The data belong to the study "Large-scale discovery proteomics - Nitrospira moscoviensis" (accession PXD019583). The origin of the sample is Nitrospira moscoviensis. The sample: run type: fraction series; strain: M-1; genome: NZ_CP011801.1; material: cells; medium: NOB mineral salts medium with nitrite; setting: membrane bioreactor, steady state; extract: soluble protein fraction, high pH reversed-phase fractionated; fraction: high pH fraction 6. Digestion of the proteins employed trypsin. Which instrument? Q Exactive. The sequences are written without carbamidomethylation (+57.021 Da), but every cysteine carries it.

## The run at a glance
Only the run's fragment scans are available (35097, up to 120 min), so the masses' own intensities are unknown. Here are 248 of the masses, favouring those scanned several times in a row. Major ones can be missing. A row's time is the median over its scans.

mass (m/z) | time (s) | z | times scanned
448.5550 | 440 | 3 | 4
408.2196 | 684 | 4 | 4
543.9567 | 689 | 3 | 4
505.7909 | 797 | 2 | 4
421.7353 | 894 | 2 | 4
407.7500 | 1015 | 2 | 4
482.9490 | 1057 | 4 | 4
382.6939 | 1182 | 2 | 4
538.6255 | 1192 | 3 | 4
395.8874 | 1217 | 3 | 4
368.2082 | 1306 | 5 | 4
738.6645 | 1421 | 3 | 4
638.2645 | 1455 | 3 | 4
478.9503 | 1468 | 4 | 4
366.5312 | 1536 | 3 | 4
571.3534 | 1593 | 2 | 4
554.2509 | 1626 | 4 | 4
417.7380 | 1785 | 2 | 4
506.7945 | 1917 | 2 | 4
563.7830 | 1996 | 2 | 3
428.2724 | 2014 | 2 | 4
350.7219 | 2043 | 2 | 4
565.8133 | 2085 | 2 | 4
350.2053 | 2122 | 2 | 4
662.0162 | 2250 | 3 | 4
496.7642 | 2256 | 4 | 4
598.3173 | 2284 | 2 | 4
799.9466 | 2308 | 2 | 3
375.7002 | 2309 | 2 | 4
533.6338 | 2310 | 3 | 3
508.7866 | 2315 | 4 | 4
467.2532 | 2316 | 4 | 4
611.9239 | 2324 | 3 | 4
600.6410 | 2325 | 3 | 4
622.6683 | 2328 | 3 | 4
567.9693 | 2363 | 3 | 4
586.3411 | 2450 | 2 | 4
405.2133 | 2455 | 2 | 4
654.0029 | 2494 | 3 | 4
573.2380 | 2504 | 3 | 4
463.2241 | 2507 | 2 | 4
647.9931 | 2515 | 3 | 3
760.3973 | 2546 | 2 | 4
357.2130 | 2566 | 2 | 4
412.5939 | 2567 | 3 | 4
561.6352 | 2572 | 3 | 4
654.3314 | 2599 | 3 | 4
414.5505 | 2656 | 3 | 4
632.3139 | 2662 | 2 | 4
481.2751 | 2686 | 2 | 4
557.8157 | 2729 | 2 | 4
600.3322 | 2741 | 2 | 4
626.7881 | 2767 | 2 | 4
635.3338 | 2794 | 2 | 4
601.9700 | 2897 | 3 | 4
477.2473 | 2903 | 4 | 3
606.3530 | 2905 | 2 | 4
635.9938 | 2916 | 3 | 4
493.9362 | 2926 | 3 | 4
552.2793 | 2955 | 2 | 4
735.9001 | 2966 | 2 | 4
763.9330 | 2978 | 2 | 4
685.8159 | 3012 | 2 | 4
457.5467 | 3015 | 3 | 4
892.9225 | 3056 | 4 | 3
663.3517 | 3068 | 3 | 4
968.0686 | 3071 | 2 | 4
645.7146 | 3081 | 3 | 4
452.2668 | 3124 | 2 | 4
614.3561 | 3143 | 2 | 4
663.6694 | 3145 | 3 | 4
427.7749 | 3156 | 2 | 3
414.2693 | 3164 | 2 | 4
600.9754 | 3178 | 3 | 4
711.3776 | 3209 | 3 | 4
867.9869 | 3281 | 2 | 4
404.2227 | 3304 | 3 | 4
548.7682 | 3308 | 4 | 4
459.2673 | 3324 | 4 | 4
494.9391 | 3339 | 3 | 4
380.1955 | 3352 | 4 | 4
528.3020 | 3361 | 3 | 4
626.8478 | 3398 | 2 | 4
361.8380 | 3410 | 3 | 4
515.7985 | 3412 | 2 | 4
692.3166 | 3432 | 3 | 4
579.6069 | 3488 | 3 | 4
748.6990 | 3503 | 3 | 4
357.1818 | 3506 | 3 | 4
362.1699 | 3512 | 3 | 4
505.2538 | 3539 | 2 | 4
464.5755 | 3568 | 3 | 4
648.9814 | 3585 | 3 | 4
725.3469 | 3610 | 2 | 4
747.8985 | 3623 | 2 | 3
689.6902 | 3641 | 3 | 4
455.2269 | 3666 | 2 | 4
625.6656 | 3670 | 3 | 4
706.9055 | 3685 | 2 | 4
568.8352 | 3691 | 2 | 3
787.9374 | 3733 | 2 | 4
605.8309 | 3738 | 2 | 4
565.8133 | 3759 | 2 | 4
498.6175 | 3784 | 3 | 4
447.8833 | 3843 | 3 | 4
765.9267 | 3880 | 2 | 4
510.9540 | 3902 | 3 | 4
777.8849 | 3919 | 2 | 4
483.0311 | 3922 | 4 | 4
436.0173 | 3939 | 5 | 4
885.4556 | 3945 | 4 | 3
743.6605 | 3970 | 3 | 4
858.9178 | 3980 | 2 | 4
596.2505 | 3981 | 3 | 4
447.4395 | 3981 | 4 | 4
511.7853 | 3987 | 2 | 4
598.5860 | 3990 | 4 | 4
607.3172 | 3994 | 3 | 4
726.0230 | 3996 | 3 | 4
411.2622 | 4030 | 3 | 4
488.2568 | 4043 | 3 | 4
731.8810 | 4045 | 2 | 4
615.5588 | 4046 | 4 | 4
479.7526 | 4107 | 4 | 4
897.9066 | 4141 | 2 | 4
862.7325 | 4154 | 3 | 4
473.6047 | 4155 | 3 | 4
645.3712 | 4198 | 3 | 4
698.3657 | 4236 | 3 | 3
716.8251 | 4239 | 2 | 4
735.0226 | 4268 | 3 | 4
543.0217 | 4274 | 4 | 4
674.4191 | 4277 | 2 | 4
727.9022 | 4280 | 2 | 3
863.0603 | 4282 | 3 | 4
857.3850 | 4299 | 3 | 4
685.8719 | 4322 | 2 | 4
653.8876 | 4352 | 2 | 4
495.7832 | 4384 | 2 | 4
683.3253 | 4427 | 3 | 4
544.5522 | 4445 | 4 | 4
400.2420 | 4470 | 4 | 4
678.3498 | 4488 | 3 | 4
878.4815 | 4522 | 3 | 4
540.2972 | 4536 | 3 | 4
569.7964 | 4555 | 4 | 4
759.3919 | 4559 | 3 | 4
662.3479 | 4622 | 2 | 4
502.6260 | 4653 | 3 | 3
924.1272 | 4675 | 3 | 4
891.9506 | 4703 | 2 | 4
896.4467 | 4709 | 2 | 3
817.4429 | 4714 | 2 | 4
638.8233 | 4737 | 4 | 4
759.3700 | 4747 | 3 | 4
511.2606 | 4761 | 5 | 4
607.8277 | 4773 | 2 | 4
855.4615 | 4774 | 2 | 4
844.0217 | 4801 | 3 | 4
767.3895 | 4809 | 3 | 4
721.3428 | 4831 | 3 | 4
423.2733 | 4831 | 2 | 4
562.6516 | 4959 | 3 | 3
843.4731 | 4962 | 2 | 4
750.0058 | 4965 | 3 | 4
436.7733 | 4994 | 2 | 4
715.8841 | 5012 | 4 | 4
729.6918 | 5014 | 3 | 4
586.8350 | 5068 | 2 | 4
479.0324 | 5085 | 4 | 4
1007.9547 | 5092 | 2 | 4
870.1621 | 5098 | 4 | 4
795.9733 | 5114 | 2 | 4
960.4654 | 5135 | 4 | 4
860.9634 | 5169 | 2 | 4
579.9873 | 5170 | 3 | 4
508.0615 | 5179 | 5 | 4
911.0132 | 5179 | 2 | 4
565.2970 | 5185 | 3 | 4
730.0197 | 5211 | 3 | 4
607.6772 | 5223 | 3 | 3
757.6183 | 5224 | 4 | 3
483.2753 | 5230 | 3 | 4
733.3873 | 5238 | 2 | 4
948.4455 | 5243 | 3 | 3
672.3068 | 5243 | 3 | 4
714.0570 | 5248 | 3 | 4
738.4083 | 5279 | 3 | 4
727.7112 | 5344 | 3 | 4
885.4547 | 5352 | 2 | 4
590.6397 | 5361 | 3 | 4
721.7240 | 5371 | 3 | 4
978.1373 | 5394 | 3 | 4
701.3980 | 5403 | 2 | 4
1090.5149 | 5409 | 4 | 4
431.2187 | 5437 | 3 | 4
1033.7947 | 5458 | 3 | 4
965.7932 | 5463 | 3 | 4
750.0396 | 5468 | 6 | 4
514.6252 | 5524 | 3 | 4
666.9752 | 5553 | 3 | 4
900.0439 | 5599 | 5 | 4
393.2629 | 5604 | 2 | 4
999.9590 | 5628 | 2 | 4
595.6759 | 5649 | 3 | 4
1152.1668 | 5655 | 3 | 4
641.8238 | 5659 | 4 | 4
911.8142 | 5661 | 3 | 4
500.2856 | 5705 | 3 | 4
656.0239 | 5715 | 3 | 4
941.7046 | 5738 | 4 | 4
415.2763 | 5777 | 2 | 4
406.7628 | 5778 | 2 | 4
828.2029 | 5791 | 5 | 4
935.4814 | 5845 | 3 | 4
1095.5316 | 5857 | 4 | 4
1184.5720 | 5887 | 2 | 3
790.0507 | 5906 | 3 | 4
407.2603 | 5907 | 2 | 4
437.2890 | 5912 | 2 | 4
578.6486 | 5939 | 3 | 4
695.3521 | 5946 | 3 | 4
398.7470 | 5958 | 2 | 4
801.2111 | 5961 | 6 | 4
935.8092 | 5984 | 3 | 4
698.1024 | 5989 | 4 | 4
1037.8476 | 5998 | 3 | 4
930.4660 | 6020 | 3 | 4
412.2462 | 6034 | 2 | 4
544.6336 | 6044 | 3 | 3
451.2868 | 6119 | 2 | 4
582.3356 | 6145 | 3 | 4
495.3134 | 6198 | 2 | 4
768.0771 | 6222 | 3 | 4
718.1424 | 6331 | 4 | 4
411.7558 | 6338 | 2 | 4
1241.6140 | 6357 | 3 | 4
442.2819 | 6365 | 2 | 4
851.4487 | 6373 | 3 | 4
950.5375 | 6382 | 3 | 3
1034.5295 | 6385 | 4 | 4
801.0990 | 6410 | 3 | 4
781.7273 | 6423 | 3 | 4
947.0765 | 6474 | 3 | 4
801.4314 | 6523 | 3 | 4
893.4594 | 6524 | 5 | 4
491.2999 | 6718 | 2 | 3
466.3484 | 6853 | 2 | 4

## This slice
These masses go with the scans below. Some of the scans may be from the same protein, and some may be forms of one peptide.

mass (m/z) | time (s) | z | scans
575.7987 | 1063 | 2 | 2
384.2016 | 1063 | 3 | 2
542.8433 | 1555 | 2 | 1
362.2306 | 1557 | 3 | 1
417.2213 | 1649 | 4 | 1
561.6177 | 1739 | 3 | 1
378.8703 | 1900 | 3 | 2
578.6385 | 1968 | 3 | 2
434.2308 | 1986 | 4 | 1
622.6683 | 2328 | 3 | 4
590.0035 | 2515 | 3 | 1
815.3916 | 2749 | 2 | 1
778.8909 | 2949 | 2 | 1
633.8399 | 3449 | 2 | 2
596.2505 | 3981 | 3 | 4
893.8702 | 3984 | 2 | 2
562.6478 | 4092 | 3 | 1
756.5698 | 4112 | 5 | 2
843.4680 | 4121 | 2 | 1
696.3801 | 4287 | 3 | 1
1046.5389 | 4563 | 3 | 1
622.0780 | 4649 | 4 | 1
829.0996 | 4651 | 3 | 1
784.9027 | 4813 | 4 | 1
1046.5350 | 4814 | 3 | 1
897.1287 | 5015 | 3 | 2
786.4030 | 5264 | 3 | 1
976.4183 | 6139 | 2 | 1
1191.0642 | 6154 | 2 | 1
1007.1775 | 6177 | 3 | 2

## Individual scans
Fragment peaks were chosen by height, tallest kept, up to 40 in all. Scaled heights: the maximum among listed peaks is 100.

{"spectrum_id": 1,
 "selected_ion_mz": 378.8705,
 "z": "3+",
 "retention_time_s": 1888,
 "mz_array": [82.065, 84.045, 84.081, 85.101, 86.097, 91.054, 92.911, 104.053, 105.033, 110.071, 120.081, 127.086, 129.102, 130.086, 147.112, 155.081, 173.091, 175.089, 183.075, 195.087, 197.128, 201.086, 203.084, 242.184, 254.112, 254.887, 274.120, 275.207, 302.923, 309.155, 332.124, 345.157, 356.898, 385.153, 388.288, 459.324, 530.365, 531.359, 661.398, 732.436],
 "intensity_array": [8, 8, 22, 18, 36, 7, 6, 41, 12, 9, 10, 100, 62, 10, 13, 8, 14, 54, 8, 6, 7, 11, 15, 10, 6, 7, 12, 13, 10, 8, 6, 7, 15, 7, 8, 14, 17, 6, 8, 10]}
Interpretation: AMEAAMAALKK
Estimated confidence: very strong, 99%
From: Putative Tol-Pal system protein YbgF (Modular protein) (NITMOv2_3694, A0A0K2GGL8)
Matched peaks:
147.112 → y1 +K
275.207 → y2 +K
388.288 → y3 +L
459.324 → y4 +A
530.365 → y5 +A
661.398 → y6 +M
732.436 → y7 +A
203.084 → b2 +AM
332.124 → b3 +E
129.102 → y1-H2O
130.086 → y1-NH3
385.153 → b4-H2O
175.089 → a2
274.120 → int AAM
345.157 → int AAMA
84.045 → Imm-E-H2O
84.081 → Imm-K-NH3
86.097 → Imm-L/I
104.053 → Imm-M

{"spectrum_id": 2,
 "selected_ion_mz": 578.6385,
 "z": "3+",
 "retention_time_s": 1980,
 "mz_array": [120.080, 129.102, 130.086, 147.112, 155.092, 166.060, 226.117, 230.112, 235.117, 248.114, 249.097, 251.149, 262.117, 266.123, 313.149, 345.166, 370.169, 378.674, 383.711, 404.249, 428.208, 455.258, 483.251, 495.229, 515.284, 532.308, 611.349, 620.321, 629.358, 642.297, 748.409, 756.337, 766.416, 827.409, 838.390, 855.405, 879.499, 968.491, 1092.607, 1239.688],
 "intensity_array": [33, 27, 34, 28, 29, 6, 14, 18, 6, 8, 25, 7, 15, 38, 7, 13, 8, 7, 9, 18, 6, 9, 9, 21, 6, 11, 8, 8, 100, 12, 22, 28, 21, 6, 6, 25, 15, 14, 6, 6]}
Interpretation: HQTQFNVIHPQSGLK
Estimated confidence: very strong, 99%
From: Nucleotidyltransferase (NITMOv2_2600, A0A0K2GDI5)
Matched peaks:
147.112 → y1 +K
404.249 → y4 +SGL
532.308 → y5 +Q
629.358 → y6 +P
766.416 → y7 +H
383.711 → y7++
879.499 → y8 +I
1092.607 → y10 +NV
1239.688 → y11 +F
266.123 → b2 +HQ
495.229 → b4 +TQ
642.297 → b5 +F
756.337 → b6 +N
378.674 → b6++
855.405 → b7 +V
428.208 → b7++
968.491 → b8 +I
129.102 → y1-H2O
130.086 → y1-NH3
515.284 → y5-NH3
611.349 → y6-H2O
748.409 → y7-H2O
248.114 → b2-H2O
249.097 → b2-NH3
827.409 → a7
226.117 → int PQ
230.112 → int QT
235.117 → int HP
251.149 → int IH
262.117 → int FN
313.149 → int PQS
370.169 → int PQSG
483.251 → int PQSGL
120.080 → Imm-F

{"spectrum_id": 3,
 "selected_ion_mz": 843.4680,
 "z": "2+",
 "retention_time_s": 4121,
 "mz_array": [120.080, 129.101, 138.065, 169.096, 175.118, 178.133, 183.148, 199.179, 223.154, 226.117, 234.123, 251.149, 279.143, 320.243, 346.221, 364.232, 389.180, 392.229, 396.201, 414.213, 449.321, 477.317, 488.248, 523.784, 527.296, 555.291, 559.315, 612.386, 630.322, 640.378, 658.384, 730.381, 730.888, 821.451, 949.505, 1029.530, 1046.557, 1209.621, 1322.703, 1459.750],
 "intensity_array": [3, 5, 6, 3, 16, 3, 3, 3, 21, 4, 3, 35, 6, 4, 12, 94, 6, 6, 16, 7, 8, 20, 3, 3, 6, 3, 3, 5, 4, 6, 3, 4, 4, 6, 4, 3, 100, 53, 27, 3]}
Interpretation: LLHLYPQYVAAIER
Estimated confidence: very strong, 99%
From: DUF86 domain-containing protein (NITMOv2_2742, A0A0K2GEW4)
Matched peaks:
175.118 → y1 +R
559.315 → y5
658.384 → y6 +V
821.451 → y7 +Y
949.505 → y8 +Q
1046.557 → y9 +P
523.784 → y9++
1209.621 → y10 +Y
1322.703 → y11 +L
1459.750 → y12 +H
730.381 → y12++
364.232 → b3 +LLH
477.317 → b4 +L
640.378 → b5 +Y
1029.530 → y9-NH3
346.221 → b3-H2O
199.179 → a2
449.321 → a4
612.386 → a5
223.154 → int LH-CO
226.117 → int PQ
251.149 → int LH
389.180 → int YPQ
414.213 → int HLY
488.248 → int PQYV
527.296 → int LHLY
630.322 → int PQYVAA
730.888 → y12++ iso1

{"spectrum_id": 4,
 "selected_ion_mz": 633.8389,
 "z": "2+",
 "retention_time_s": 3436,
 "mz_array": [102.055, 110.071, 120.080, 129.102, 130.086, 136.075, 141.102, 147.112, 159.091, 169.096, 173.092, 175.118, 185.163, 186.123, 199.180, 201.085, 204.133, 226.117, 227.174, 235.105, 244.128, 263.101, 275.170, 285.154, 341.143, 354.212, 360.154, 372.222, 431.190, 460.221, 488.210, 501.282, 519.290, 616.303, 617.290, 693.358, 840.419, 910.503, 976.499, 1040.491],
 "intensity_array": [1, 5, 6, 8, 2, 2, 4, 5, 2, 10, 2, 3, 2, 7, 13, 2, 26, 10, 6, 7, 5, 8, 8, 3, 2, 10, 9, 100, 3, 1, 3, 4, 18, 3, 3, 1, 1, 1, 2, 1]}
Interpretation: ILAEFSLM(ox)AQK
Estimated confidence: strong, 90%
From: Transcriptional regulatory protein LiaR (liaR, A0A0K2G7I0)
Matched peaks:
147.112 → y1 +K
275.170 → y2 +Q
693.358 → y6
840.419 → y7 +F
1040.491 → y9 +AE
227.174 → b2 +IL
129.102 → y1-H2O
130.086 → y1-NH3
976.499 → y9-CH4SO
199.180 → a2
102.055 → Imm-E
120.080 → Imm-F

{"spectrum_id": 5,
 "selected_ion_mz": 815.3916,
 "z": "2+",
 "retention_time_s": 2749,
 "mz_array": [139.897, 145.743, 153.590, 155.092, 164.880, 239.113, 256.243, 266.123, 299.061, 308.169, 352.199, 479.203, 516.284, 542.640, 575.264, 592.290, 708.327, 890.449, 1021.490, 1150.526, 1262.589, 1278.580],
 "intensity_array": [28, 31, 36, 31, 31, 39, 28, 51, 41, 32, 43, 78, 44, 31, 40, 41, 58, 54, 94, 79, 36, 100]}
Interpretation: LTHQEMANLIGCSR
Estimated confidence: very strong, 99%
From: Transcriptional regulator (NITMOv2_4136, A0A0K2GHS5)
Matched peaks:
479.203 → y4
592.290 → y5 +I
890.449 → y8 +ANL
1021.490 → y9 +M
1150.526 → y10 +E
1278.580 → y11 +Q
708.327 → y12++ +H
352.199 → b3 +LTH
575.264 → y5-NH3
239.113 → int TH
266.123 → int HQ

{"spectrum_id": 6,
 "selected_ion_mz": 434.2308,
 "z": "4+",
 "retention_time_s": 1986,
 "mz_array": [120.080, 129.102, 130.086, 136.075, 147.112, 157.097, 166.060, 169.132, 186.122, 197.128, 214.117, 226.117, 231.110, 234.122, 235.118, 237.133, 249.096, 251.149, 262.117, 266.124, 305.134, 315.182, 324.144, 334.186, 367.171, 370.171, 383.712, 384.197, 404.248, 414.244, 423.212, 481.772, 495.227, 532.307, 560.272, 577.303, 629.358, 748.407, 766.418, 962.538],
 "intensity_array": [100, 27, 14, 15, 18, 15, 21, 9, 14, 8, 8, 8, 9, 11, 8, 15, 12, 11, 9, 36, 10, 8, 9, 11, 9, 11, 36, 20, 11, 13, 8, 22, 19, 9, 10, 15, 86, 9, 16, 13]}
The same neutral mass as scan 2, at another charge and at about the same time. Shared peaks include that scan's b2, b4, y1, y4, y5, y6, y7 and y7++.
Interpretation: HQTQFNVIHPQSGLK
Estimated confidence: very strong, 99%
From: Nucleotidyltransferase (NITMOv2_2600, A0A0K2GDI5)
Matched peaks:
147.112 → y1 +K
404.248 → y4 +SGL
532.307 → y5 +Q
629.358 → y6 +P
315.182 → y6++
766.418 → y7 +H
383.712 → y7++
266.124 → b2 +HQ
367.171 → b3 +T
495.227 → b4 +Q
129.102 → y1-H2O
130.086 → y1-NH3
748.407 → y7-H2O
249.096 → b2-NH3
186.122 → int NV-CO
214.117 → int NV
226.117 → int PQ
234.122 → int FN-CO
235.118 → int HP
251.149 → int IH
262.117 → int FN
370.171 → int PQSG
120.080 → Imm-F

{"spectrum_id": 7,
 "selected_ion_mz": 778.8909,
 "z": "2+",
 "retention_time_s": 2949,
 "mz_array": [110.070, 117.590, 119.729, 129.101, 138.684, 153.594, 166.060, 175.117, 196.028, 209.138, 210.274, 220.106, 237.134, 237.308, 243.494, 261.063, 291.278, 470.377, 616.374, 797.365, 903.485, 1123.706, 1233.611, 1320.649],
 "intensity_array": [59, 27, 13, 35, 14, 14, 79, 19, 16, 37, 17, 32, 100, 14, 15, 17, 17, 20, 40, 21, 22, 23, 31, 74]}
Interpretation: VHSGCLTADALGSLR
Estimated confidence: strong, 90%
From: Riboflavin biosynthesis protein RibBA (ribBA, A0A0K2G9V5)
Matched peaks:
175.117 → y1 +R
616.374 → y6
903.485 → y9 +TAD
1233.611 → y12 +GCL
1320.649 → y13 +S
237.134 → b2 +VH
209.138 → a2
110.070 → Imm-H

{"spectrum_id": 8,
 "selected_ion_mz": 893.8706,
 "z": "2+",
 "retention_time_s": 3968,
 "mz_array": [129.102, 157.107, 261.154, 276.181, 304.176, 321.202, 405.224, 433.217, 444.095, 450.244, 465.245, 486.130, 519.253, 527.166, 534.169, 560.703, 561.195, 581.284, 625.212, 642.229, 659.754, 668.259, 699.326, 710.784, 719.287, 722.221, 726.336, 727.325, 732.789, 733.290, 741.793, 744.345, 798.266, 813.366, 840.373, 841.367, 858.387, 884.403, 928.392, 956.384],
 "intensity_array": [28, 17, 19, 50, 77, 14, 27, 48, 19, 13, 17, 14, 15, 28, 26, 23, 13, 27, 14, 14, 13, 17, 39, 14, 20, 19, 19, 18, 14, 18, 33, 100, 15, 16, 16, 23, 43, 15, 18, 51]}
Interpretation: LFDGMSPSEMQEMER
Estimated confidence: weak, 60%
Alternatives: anything else (weak, 40%)
From: Transcriptional regulator (NITMOv2_4136, A0A0K2GHS5), if the peptide is right
Matched peaks:
433.217 → b4
157.107 → y1-H2O

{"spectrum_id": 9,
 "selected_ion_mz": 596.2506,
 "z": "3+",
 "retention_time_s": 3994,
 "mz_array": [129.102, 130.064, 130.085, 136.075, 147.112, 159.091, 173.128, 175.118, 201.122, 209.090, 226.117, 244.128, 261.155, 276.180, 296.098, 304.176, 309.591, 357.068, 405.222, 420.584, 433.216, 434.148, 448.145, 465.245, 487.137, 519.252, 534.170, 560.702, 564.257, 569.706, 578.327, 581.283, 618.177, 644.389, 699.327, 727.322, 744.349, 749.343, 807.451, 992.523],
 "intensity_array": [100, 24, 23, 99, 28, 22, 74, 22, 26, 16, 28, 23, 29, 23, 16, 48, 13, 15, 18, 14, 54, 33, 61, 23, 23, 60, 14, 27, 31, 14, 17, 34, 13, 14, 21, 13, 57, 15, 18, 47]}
Interpretation: LFDGMSPSEMQEMER
Estimated confidence: strong, 90%
From: Transcriptional regulator (NITMOv2_4136, A0A0K2GHS5)
Matched peaks:
175.118 → y1 +R
261.155 → b2 +LF
433.216 → b4 +DG
564.257 → b5 +M

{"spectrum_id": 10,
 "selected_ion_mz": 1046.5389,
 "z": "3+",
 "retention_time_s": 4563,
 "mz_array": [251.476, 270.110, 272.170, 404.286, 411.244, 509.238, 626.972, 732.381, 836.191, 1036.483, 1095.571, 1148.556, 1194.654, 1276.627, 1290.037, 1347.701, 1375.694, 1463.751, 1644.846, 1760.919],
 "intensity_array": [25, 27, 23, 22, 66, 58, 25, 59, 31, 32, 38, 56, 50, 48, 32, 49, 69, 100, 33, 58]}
Interpretation: QYRVENGSTIQVPSLPGDVGGTIQLDHVR as its M+2 isotope
Estimated confidence: strong, 90%
From: Large ribosomal subunit protein bL21 (rplU, A0A0K2G982)
Matched peaks:
411.244 → y3 +HVR
1095.571 → y10
1194.654 → y11 +V
1463.751 → y14 +PGD
732.381 → y14++
1760.919 → y17 +PSL
1148.556 → b10
1276.627 → b11 +Q
1375.694 → b12 +V
509.238 → y4-NH3
1347.701 → a12

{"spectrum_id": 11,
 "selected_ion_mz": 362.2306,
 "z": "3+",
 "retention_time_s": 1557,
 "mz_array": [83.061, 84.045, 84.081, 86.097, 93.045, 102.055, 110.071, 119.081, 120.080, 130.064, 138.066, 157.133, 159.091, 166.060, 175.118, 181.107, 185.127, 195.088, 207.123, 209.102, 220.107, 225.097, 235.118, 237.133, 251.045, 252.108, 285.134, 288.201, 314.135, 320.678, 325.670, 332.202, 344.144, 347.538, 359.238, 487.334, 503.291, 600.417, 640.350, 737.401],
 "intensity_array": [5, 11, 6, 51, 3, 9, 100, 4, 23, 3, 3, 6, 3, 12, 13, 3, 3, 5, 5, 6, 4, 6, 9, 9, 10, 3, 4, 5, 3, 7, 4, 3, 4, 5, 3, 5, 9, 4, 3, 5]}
Interpretation: TQAAILAIRK
Estimated confidence: weak, 60%
Alternatives: anything else (weak, 40%)
From: Transcriptional regulatory protein LiaR (liaR, A0A0K2G7I0), if the peptide is right
Matched peaks:
487.334 → y4
600.417 → y5 +L
84.045 → Imm-Q-NH3
84.081 → Imm-K-NH3
86.097 → Imm-L/I

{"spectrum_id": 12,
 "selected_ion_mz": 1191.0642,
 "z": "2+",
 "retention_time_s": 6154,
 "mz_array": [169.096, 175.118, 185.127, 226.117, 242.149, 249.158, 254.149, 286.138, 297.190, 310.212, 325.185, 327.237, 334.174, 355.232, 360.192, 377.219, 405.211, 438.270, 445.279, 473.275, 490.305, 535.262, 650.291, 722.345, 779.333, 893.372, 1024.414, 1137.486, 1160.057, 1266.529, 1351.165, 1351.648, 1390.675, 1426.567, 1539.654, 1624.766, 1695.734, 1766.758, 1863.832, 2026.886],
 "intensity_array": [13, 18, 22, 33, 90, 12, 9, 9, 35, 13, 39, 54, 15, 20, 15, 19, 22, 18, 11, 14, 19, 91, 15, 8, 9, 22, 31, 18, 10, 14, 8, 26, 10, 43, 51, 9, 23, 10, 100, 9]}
Interpretation: LAGLYPAGVICEIMNEDGTMAR
Estimated confidence: very strong, 99%
From: Riboflavin biosynthesis protein RibBA (ribBA, A0A0K2G9V5)
Matched peaks:
175.118 → y1 +R
535.262 → y5
650.291 → y6 +D
779.333 → y7 +E
893.372 → y8 +N
1024.414 → y9 +M
1137.486 → y10 +I
1266.529 → y11 +E
1426.567 → y12 +C
1539.654 → y13 +I
1695.734 → y15 +GV
1766.758 → y16 +A
1863.832 → y17 +P
2026.886 → y18 +Y
185.127 → b2 +LA
242.149 → b3 +G
355.232 → b4 +L
327.237 → a4
169.096 → int PA
226.117 → int PAG
325.185 → int PAGV
334.174 → int GLY
405.211 → int AGLY
438.270 → int PAGVI

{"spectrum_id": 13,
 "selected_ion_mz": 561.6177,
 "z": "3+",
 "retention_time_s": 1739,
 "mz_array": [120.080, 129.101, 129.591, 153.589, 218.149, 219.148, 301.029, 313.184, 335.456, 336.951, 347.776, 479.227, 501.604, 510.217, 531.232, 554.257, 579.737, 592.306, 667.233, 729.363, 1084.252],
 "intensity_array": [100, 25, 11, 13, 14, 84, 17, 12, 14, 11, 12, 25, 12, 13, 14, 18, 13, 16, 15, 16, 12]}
Interpretation: CDRVVVLSEYMRR
Estimated confidence: weak, 60%
Alternatives: FVQALQHEHLTCAK as its M+1 isotope (very weak, 15%); anything else (very weak, 25%)
Different peptides fit this precursor.
From: Putative Phosphatidylinositol N-acetylglucosaminyltransferase (NITMOv2_1805, A0A0K2GB98), if the peptide is right
Matched peaks, taking the likeliest candidate:
531.232 → b4
729.363 → b6 +VV

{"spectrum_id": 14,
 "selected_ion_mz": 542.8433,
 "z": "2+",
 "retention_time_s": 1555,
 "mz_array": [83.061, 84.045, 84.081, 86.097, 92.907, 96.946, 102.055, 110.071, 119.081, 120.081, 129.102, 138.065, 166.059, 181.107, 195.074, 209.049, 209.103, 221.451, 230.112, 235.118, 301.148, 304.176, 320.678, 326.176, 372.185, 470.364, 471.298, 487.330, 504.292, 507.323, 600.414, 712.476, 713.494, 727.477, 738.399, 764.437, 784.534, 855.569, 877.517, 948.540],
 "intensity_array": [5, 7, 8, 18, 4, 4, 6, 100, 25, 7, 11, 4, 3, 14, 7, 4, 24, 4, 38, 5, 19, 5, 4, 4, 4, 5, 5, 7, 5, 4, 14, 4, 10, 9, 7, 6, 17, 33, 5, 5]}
Interpretation: TQAAILAIRK
Estimated confidence: very strong, 99%
From: Transcriptional regulatory protein LiaR (liaR, A0A0K2G7I0)
Matched peaks:
487.330 → y4
600.414 → y5 +L
713.494 → y6 +I
784.534 → y7 +A
855.569 → y8 +A
230.112 → b2 +TQ
301.148 → b3 +A
372.185 → b4 +A
129.102 → y1-H2O
84.045 → Imm-Q-NH3
84.081 → Imm-K-NH3
86.097 → Imm-L/I

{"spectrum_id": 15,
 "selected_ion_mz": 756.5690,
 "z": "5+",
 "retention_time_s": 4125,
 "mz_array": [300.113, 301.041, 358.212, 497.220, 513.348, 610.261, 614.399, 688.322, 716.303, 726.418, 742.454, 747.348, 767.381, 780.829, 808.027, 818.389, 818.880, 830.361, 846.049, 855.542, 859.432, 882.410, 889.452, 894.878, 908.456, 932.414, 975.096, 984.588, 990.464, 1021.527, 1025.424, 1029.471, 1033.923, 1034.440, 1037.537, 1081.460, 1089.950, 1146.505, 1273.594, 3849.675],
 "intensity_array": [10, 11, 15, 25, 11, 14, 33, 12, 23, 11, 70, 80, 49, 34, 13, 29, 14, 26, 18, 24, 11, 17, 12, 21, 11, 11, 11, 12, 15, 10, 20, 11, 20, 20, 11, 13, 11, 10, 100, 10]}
Interpretation: unknown

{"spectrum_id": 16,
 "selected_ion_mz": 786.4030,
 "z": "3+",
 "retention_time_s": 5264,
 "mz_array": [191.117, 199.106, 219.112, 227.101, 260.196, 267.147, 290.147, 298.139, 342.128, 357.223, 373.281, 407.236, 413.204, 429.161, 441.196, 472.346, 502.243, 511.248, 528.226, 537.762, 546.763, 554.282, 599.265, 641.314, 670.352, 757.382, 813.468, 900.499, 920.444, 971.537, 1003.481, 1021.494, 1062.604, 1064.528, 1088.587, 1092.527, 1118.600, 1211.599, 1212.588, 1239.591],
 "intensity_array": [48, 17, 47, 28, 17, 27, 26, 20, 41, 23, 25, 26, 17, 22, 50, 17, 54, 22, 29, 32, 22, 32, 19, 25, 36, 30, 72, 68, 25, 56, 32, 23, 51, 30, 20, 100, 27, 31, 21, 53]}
Interpretation: SLRPTDSYTAFFASPEDVIIK
Estimated confidence: very strong, 99%
From: Nucleotidyltransferase (NITMOv2_2600, A0A0K2GDI5)
Matched peaks:
260.196 → y2 +IK
373.281 → y3 +I
472.346 → y4 +V
813.468 → y7 +PED
407.236 → y7++
900.499 → y8 +S
971.537 → y9 +A
1118.600 → y10 +F
357.223 → b3 +SLR
670.352 → b6 +PTD
757.382 → b7 +S
920.444 → b8 +Y
1021.494 → b9 +T
511.248 → b9++
1092.527 → b10 +A
546.763 → b10++
1239.591 → b11 +F
1003.481 → b9-H2O
502.243 → b9-H2O++
537.762 → b10-H2O++
1064.528 → a10
1211.599 → a11
191.117 → int AF-CO
199.106 → int PT
219.112 → int AF
227.101 → int PE
342.128 → int PED
429.161 → int SPED
441.196 → int PEDV
554.282 → int PEDVI

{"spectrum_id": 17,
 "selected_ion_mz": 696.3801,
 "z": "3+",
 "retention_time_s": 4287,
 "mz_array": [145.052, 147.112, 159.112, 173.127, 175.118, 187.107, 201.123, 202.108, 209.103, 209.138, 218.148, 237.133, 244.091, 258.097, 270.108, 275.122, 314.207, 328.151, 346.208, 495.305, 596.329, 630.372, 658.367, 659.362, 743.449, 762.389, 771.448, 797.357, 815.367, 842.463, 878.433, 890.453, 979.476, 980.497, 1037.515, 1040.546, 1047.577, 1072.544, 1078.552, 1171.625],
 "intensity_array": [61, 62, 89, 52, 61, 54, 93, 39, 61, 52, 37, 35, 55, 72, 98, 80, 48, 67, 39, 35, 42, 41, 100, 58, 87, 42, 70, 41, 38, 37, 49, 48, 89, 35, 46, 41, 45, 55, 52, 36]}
Interpretation: RQPLYLPGDPSNNVYLLK
Estimated confidence: strong, 90%
From: Transcriptional regulator (NITMOv2_4136, A0A0K2GHS5)
Matched peaks:
147.112 → y1 +K
1047.577 → y9
495.305 → b4
658.367 → b5 +Y
771.448 → b6 +L
1040.546 → b9 +PGD
630.372 → a5
743.449 → a6
Likely interfering peptide: HVEAAGYSVVTEFVGHGIGR [z=3] - y1 175.118, b2 237.133, b8 815.367, y8 842.463, y10 1072.544, y11 1171.625

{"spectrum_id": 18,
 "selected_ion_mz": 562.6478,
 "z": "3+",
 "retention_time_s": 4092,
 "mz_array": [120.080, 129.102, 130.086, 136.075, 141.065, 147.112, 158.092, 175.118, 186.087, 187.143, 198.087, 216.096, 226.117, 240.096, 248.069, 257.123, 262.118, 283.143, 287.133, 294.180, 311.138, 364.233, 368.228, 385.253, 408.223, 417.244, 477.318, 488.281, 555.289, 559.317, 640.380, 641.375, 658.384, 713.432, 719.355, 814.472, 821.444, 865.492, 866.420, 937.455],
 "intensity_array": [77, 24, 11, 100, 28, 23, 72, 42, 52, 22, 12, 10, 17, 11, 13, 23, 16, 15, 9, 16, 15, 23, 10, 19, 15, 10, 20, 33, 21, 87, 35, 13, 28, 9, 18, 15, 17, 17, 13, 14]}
The same neutral mass as scan 3, at another charge and at about the same time. Recurring here: scan 3's b3, b4, b5, y1, y5, y6 and y7.
Interpretation: LLHLYPQYVAAIER
Estimated confidence: very strong, 99%
From: DUF86 domain-containing protein (NITMOv2_2742, A0A0K2GEW4)
Matched peaks:
175.118 → y1 +R
417.244 → y3 +IE
488.281 → y4 +A
559.317 → y5 +A
658.384 → y6 +V
821.444 → y7 +Y
364.233 → b3 +LLH
477.318 → b4 +L
640.380 → b5 +Y
865.492 → b7 +PQ
158.092 → y1-NH3
287.133 → y2-NH3
226.117 → int PQ
136.075 → Imm-Y

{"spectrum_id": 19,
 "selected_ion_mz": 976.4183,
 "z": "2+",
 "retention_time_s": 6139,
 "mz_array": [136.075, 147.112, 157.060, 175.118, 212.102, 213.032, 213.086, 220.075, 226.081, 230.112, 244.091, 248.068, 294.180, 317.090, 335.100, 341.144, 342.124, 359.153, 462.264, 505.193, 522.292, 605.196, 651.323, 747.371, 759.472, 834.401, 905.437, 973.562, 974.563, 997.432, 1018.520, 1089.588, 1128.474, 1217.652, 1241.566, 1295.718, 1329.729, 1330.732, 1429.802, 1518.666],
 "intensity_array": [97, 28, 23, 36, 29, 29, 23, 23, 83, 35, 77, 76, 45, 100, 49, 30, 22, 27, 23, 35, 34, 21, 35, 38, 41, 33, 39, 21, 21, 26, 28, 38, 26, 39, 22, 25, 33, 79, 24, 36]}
Interpretation: SCSVGGYLMCWEEVFK
Estimated confidence: very strong, 99%
From: Uncharacterized protein (NITMOv2_3585, A0A0K2GH91)
Matched peaks:
147.112 → y1 +K
294.180 → y2 +F
522.292 → y4 +EV
997.432 → y7 +CWE
1128.474 → y8 +M
1241.566 → y9 +L
1518.666 → y12 +GGY
248.068 → b2 +SC
335.100 → b3 +S
317.090 → b3-H2O
220.075 → a2
605.196 → int CWEE
136.075 → Imm-Y

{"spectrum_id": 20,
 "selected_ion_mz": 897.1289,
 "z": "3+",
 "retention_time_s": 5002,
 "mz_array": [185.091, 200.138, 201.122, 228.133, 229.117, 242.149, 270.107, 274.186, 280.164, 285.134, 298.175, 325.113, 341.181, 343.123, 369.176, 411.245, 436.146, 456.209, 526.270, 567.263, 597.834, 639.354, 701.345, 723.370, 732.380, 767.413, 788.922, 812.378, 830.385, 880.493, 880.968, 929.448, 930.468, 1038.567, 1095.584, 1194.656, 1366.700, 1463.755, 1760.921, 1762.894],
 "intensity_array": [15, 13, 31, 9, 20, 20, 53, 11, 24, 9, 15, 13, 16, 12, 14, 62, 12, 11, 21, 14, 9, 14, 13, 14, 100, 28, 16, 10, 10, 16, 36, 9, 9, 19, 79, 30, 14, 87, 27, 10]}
Interpretation: VEN(deam)GSTIQVPSLPGDVGGTIQLDHVR
Estimated confidence: moderate, 70%
Alternatives: VENGSTIQ(deam)VPSLPGDVGGTIQLDHVR (very weak, 20%)
Localization is not certain.
From: Large ribosomal subunit protein bL21 (rplU, A0A0K2G982)
Matched peaks, taking the likeliest candidate:
274.186 → y2 +VR
411.245 → y3 +H
526.270 → y4 +D
639.354 → y5 +L
767.413 → y6 +Q
880.493 → y7 +I
1038.567 → y9 +GT
1095.584 → y10 +G
1194.656 → y11 +V
597.834 → y11++
1366.700 → y13 +GD
1463.755 → y14 +P
732.380 → y14++
788.922 → y15++ +L
1760.921 → y17 +PS
880.968 → y17++
229.117 → b2 +VE
830.385 → b8
929.448 → b9 +V
723.370 → y14-H2O++
812.378 → b8-H2O
201.122 → a2
185.091 → int PS
200.138 → int QV-CO
228.133 → int QV
242.149 → int IQ
270.107 → int PGD
280.164 → int PSL-H2O
298.175 → int PSL
369.176 → int PGDV

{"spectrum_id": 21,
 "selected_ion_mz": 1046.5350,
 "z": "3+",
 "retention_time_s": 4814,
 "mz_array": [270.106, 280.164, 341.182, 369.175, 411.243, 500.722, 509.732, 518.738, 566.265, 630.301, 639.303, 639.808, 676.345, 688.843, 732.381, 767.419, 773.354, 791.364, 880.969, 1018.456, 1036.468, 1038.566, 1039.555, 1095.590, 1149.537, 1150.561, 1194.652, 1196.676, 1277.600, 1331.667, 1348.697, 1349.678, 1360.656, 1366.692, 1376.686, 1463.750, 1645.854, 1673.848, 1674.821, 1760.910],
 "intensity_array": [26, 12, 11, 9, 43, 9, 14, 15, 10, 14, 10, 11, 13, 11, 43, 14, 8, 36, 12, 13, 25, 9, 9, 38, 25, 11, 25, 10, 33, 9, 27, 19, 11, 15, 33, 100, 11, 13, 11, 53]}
Interpretation: QYRVEN(deam)GSTIQVPSLPGDVGGTIQLDHVR as its M+1 isotope
Estimated confidence: strong, 90%
From: Large ribosomal subunit protein bL21 (rplU, A0A0K2G982)
Matched peaks:
411.243 → y3 +HVR
767.419 → y6 +QLD
1038.566 → y9 +GTI
1095.590 → y10 +G
1194.652 → y11 +V
1366.692 → y13 +GD
1463.750 → y14 +P
732.381 → y14++
1760.910 → y17 +PSL
880.969 → y17++
676.345 → b5
791.364 → b6 +N(deam)
1036.468 → b9 +GST
518.738 → b9++
1149.537 → b10 +I
1277.600 → b11 +Q
639.303 → b11++
1376.686 → b12 +V
688.843 → b12++
1673.848 → b15 +PSL
1348.697 → y13-H2O
1349.678 → y13-NH3
1645.854 → y16-H2O
773.354 → b6-H2O
1018.456 → b9-H2O
509.732 → b9-H2O++
566.265 → b10-H2O++
630.301 → b11-H2O++
270.106 → int PGD
369.175 → int PGDV
639.808 → b11++ iso1

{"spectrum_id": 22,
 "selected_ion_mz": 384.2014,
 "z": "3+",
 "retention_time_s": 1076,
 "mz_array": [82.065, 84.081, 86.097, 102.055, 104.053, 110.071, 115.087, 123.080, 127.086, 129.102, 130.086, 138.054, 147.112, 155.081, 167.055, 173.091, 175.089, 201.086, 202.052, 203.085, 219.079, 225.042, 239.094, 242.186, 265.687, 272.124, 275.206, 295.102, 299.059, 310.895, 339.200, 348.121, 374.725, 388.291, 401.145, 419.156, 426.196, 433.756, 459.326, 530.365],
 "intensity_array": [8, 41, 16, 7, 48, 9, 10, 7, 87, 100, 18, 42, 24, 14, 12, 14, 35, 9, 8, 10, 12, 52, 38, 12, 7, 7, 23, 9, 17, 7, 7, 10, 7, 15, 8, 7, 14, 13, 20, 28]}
Compared with scan 1, this peptide measures about 15.99 Da heavier. Shared peaks include that scan's y1, y2, y3, y4 and y5. Shifted by that mass: scan 1's b2 to 219.079, b3 to 348.121.
Interpretation: AM(ox)EAAMAALKK
Estimated confidence: strong, 85%
Alternatives: AMEAAM(ox)AALKK (very weak, 15%)
Localization is not certain.
From: Putative Tol-Pal system protein YbgF (Modular protein) (NITMOv2_3694, A0A0K2GGL8)
Matched peaks, taking the likeliest candidate:
147.112 → y1 +K
275.206 → y2 +K
388.291 → y3 +L
459.326 → y4 +A
530.365 → y5 +A
265.687 → y5++
219.079 → b2 +AM(ox)
348.121 → b3 +E
419.156 → b4 +A
129.102 → y1-H2O
130.086 → y1-NH3
155.081 → b2-CH4SO
401.145 → b4-H2O
426.196 → b5-CH4SO
272.124 → int EAA
84.081 → Imm-K-NH3
86.097 → Imm-L/I
102.055 → Imm-E
104.053 → Imm-M

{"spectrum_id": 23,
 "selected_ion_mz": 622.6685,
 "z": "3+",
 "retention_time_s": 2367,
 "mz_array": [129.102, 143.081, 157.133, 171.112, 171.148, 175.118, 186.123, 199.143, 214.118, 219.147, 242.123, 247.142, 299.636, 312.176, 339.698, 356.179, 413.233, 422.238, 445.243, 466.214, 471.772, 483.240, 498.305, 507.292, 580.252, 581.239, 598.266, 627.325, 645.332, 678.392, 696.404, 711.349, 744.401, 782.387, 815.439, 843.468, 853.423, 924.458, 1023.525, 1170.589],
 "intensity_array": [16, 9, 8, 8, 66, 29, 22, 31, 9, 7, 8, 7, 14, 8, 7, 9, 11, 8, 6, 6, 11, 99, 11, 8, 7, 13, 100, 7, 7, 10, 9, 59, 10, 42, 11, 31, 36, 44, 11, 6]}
Interpretation: unassigned

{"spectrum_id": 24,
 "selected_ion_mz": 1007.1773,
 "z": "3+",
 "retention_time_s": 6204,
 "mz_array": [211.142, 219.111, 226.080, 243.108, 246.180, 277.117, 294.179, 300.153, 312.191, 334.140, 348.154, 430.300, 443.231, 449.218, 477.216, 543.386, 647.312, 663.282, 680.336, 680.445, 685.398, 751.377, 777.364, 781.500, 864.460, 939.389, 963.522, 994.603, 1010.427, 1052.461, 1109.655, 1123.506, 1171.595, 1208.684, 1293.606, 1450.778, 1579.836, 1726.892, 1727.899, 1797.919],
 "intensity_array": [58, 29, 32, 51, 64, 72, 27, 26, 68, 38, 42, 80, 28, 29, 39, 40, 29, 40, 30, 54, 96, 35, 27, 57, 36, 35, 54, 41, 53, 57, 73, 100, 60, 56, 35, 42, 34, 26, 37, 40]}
Interpretation: LPTMFGEFEAVAFENQVDNVTHIALVK
Estimated confidence: very strong, 98%
From: Riboflavin biosynthesis protein RibBA (ribBA, A0A0K2G9V5)
Matched peaks:
246.180 → y2 +VK
430.300 → y4 +AL
543.386 → y5 +I
680.445 → y6 +H
781.500 → y7 +T
994.603 → y9 +NV
1208.684 → y11 +VD
1450.778 → y13 +NQ
1579.836 → y14 +E
1726.892 → y15 +F
1797.919 → y16 +A
211.142 → b2 +LP
312.191 → b3 +T
443.231 → b4 +M
647.312 → b6 +FG
1052.461 → b9 +EFE
1123.506 → b10 +A
1293.606 → b12 +VA
294.179 → b3-H2O
219.111 → int AF
243.108 → int NQ
277.117 → int EF
300.153 → int EAV
334.140 → int FGE
348.154 → int FEA
477.216 → int PTMF
1727.899 → y15 iso1

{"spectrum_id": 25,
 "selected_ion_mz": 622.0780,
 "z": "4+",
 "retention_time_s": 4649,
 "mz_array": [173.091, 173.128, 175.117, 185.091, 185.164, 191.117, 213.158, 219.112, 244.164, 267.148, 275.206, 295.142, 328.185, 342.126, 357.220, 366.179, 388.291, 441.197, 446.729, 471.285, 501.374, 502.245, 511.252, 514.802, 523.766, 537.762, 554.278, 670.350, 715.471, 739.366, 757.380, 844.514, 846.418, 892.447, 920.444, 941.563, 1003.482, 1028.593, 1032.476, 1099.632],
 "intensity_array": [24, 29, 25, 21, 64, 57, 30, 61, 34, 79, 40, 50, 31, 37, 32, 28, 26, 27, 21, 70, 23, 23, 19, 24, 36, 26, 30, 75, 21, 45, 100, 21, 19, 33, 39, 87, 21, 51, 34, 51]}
Against scan 16, this peptide measures about 128.10 Da heavier. The peaks in common include scan 16's b3, b6, b7, b8 and b9++. Shifted by that mass, divided by the ion's charge: that scan's y2 to 388.291 (y3 here), y3 to 501.374 (y4 here), y7 to 941.563 (y8 here), y7++ to 471.285 (y8++ here), y8 to 1028.593 (y9 here).
Interpretation: SLRPTDSYTAFFASPEDVIIKK
Estimated confidence: very strong, 99%
From: Nucleotidyltransferase (NITMOv2_2600, A0A0K2GDI5)
Matched peaks:
275.206 → y2 +KK
388.291 → y3 +I
501.374 → y4 +I
715.471 → y6 +DV
844.514 → y7 +E
941.563 → y8 +P
471.285 → y8++
1028.593 → y9 +S
514.802 → y9++
1099.632 → y10 +A
357.220 → b3 +SLR
670.350 → b6 +PTD
757.380 → b7 +S
920.444 → b8 +Y
511.252 → b9++ +T
739.366 → b7-H2O
1003.482 → b9-H2O
502.245 → b9-H2O++
537.762 → b10-H2O++
173.128 → a2
892.447 → a8
173.091 → int TA
185.091 → int SP
185.164 → int VI-CO
191.117 → int AF-CO
213.158 → int VI
219.112 → int AF
267.148 → int FF-CO
295.142 → int FF
328.185 → int DVI
342.126 → int PED
366.179 → int AFF
441.197 → int PEDV
554.278 → int PEDVI

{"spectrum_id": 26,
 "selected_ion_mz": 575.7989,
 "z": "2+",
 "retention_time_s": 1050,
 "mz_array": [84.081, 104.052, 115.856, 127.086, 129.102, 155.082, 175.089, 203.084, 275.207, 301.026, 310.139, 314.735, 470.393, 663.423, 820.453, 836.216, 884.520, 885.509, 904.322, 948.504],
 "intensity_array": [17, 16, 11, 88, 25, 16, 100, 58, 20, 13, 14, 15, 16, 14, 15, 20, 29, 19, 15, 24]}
Interpretation: AMEAAM(ox)AALKK
Estimated confidence: weak, 60%
Alternatives: anything else (weak, 40%)
From: Putative Tol-Pal system protein YbgF (Modular protein) (NITMOv2_3694, A0A0K2GGL8), if the peptide is right
Matched peaks:
275.207 → y2 +KK
948.504 → y9
203.084 → b2 +AM
129.102 → y1-H2O
884.520 → y9-CH4SO
175.089 → a2
84.081 → Imm-K-NH3
104.052 → Imm-M

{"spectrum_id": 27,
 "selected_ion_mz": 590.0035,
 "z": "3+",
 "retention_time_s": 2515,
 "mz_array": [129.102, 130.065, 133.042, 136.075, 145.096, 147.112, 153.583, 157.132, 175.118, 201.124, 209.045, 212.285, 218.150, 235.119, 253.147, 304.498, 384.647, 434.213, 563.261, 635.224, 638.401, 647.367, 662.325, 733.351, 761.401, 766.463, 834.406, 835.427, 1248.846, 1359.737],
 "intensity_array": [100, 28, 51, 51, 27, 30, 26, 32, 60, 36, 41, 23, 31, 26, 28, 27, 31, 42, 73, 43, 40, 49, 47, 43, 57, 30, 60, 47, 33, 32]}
Interpretation: KPAKPAQLVTAVEMGAR as its M+1 isotope
Estimated confidence: strong, 90%
From: Type 2 DNA topoisomerase 6 subunit B (top6B, A0A0K2GCK6)
Matched peaks:
175.118 → y1 +R
434.213 → y4 +MGA
563.261 → y5 +E
662.325 → y6 +V
733.351 → y7 +A
834.406 → y8 +T

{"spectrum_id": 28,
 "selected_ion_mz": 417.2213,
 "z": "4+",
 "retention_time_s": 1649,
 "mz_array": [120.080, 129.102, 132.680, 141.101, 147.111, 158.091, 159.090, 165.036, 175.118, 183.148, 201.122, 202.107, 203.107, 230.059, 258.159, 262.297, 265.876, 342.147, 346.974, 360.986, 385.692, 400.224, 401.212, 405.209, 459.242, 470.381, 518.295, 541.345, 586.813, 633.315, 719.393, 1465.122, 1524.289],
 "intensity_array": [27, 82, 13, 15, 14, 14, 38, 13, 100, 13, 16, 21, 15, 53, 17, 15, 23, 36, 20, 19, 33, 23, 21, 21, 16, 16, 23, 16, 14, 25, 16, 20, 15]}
Interpretation: GKKPAWVEHDLTER
Estimated confidence: strong, 90%
From: Transcriptional regulatory protein LiaR (liaR, A0A0K2G7I0)
Matched peaks:
175.118 → y1 +R
405.209 → y3 +TE
203.107 → y3++
518.295 → y4 +L
633.315 → y5 +D
385.692 → y6++ +H
158.091 → y1-NH3
159.090 → Imm-W

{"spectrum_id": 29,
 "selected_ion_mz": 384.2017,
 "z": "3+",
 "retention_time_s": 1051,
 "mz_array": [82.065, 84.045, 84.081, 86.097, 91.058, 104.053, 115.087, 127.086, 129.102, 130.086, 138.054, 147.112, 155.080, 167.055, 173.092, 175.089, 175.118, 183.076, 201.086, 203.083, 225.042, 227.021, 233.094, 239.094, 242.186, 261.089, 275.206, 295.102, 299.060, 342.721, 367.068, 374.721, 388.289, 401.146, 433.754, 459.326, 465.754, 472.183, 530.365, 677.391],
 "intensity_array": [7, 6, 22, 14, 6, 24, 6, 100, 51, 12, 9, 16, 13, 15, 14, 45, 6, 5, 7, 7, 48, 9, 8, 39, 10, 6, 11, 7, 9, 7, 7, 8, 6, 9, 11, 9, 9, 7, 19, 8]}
The same precursor as scan 22 and at about the same time. A modification may sit on another residue here, which would move the fragments between the two sites. The peaks in common include that scan's y1, y2, y3, y4 and y5.
Interpretation: AMEAAM(ox)AALKK
Estimated confidence: very strong, 99%
From: Putative Tol-Pal system protein YbgF (Modular protein) (NITMOv2_3694, A0A0K2GGL8)
Matched peaks:
147.112 → y1 +K
275.206 → y2 +K
388.289 → y3 +L
459.326 → y4 +A
530.365 → y5 +A
677.391 → y6 +M(ox)
374.721 → y7++ +A
203.083 → b2 +AM
129.102 → y1-H2O
130.086 → y1-NH3
342.721 → y7-CH4SO++
465.754 → y9-H2O++
175.089 → a2
84.045 → Imm-E-H2O
84.081 → Imm-K-NH3
86.097 → Imm-L/I
104.053 → Imm-M

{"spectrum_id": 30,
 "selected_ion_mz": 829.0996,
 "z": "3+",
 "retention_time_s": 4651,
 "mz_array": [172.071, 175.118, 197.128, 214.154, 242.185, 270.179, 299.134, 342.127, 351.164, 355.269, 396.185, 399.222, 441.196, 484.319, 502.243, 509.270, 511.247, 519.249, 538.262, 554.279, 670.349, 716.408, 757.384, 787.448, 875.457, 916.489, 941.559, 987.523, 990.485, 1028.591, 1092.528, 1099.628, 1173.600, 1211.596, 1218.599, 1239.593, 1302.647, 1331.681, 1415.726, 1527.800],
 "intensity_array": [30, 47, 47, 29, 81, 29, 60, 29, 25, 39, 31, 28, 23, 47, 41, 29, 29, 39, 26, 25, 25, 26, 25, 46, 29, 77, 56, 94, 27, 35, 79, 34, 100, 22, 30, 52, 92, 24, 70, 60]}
Same neutral mass as scan 25, at another charge and at about the same time. The peaks in common include scan 25's b6, b7, b9++, y8, y9 and y10.
Interpretation: SLRPTDSYTAFFASPEDVIIKK
Estimated confidence: strong, 90%
From: Nucleotidyltransferase (NITMOv2_2600, A0A0K2GDI5)
Matched peaks:
941.559 → y8
1028.591 → y9 +S
1099.628 → y10 +A
670.349 → b6
757.384 → b7 +S
511.247 → b9++ +YT
1092.528 → b10 +A
1239.593 → b11 +F
502.243 → b9-H2O++
1211.596 → a11
342.127 → int PED
441.196 → int PEDV
554.279 → int PEDVI
Likely interfering peptide: LKIEWAEATMPVLR [z=2] - y1 175.118, b2 242.185, b3 355.269, y4 484.319, y6 716.408, y7 787.448, y8 916.489, y9 987.523, y10 1173.600, y11 1302.647, y12 1415.726

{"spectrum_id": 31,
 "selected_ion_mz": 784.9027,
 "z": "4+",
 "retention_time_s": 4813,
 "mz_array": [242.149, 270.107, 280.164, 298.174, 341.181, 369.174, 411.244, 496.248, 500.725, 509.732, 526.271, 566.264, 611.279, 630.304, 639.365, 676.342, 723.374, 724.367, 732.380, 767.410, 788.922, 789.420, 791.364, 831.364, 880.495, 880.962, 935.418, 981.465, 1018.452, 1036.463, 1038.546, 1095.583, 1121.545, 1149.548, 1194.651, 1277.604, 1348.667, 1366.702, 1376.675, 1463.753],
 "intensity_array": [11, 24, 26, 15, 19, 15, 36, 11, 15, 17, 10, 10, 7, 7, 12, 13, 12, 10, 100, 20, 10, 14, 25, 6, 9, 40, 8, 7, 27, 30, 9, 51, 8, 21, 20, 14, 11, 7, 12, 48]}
Interpretation: QYRVEN(deam)GSTIQVPSLPGDVGGTIQLDHVR
Estimated confidence: strong, 95%
From: Large ribosomal subunit protein bL21 (rplU, A0A0K2G982)
Matched peaks:
411.244 → y3 +HVR
526.271 → y4 +D
767.410 → y6 +QL
880.495 → y7 +I
1095.583 → y10 +GGT
1194.651 → y11 +V
1366.702 → y13 +GD
1463.753 → y14 +P
732.380 → y14++
788.922 → y15++ +L
880.962 → y17++ +PS
676.342 → b5
791.364 → b6 +N(deam)
935.418 → b8 +GS
1036.463 → b9 +T
1149.548 → b10 +I
1277.604 → b11 +Q
1376.675 → b12 +V
723.374 → y14-H2O++
831.364 → b7-NH3
1018.452 → b9-H2O
509.732 → b9-H2O++
630.304 → b11-H2O++
1121.545 → a10
242.149 → int IQ
270.107 → int PGD
280.164 → int PSL-H2O
298.174 → int PSL
369.174 → int PGDV
789.420 → y15++ iso1

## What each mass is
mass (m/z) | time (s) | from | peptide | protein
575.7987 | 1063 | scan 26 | AMEAAM(ox)AALKK (uncertain) | Putative Tol-Pal system protein YbgF (Modular protein) (A0A0K2GGL8), if the peptide is right
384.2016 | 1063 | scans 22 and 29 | AMEAAM(ox)AALKK | Putative Tol-Pal system protein YbgF (Modular protein) (A0A0K2GGL8)
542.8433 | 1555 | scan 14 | TQAAILAIRK | liaR
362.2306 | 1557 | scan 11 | TQAAILAIRK (uncertain) | liaR, if the peptide is right
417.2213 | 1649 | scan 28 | GKKPAWVEHDLTER | liaR
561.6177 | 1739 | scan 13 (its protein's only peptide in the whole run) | CDRVVVLSEYMRR (uncertain) | Putative Phosphatidylinositol N-acetylglucosaminyltransferase (A0A0K2GB98), if the peptide is right (rests on one peptide)
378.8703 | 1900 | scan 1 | AMEAAMAALKK | Putative Tol-Pal system protein YbgF (Modular protein) (A0A0K2GGL8)
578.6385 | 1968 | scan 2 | HQTQFNVIHPQSGLK | Nucleotidyltransferase (A0A0K2GDI5)
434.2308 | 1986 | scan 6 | HQTQFNVIHPQSGLK | Nucleotidyltransferase (A0A0K2GDI5)
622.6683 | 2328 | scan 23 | not assigned | -
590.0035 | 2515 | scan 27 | KPAKPAQLVTAVEMGAR as its M+1 isotope | top6B
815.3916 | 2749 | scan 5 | LTHQEMANLIGCSR | Transcriptional regulator (A0A0K2GHS5)
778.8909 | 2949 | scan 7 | VHSGCLTADALGSLR | ribBA
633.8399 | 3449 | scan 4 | ILAEFSLM(ox)AQK | liaR
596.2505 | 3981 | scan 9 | LFDGMSPSEMQEMER | Transcriptional regulator (A0A0K2GHS5)
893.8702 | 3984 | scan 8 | LFDGMSPSEMQEMER (uncertain) | Transcriptional regulator (A0A0K2GHS5), if the peptide is right
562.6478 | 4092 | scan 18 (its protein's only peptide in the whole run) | LLHLYPQYVAAIER | DUF86 domain-containing protein (A0A0K2GEW4) (rests on one peptide)
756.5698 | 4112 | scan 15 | not assigned | -
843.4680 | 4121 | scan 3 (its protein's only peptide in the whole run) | LLHLYPQYVAAIER | DUF86 domain-containing protein (A0A0K2GEW4) (rests on one peptide)
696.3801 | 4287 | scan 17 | RQPLYLPGDPSNNVYLLK | Transcriptional regulator (A0A0K2GHS5)
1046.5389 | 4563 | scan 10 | QYRVENGSTIQVPSLPGDVGGTIQLDHVR as its M+2 isotope | rplU
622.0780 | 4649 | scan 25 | SLRPTDSYTAFFASPEDVIIKK | Nucleotidyltransferase (A0A0K2GDI5)
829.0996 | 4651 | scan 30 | SLRPTDSYTAFFASPEDVIIKK | Nucleotidyltransferase (A0A0K2GDI5)
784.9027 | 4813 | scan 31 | QYRVEN(deam)GSTIQVPSLPGDVGGTIQLDHVR | rplU
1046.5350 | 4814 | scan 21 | QYRVEN(deam)GSTIQVPSLPGDVGGTIQLDHVR as its M+1 isotope | rplU
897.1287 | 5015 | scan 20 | VEN(deam)GSTIQVPSLPGDVGGTIQLDHVR (site uncertain) | rplU
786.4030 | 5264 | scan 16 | SLRPTDSYTAFFASPEDVIIK | Nucleotidyltransferase (A0A0K2GDI5)
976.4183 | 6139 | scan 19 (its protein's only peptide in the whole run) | SCSVGGYLMCWEEVFK | Uncharacterized protein (A0A0K2GH91) (rests on one peptide)
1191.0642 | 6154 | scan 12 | LAGLYPAGVICEIMNEDGTMAR | ribBA
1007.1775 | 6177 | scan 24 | LPTMFGEFEAVAFENQVDNVTHIALVK | ribBA

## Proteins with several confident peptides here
- Scans 2, 6, 16, 25 and 30: 3 peptides of Nucleotidyltransferase (NITMOv2_2600, A0A0K2GDI5). These scans cover residues 77-91 and 112-133 of its 189 residues.
- Scans 4, 14 and 28: 3 peptides of Transcriptional regulatory protein LiaR (liaR, A0A0K2G7I0). These scans cover residues 135-145, 147-160 and 205-214 of its 223 residues. Scan 11 may belong here too.
- Scans 5, 9 and 17: 3 peptides of Transcriptional regulator (NITMOv2_4136, A0A0K2GHS5). These scans cover residues 20-34, 44-61 and 185-198 of its 234 residues. Scan 8 may belong here too.
- Scans 7, 12 and 24: 3 peptides of Riboflavin biosynthesis protein RibBA (ribBA, A0A0K2G9V5). These scans cover residues 155-176, 216-242 and 255-269 of its 402 residues.
- Scans 10, 20, 21 and 31: 2 peptides of Large ribosomal subunit protein bL21 (rplU, A0A0K2G982). These scans cover residues 11-39 of its 104 residues.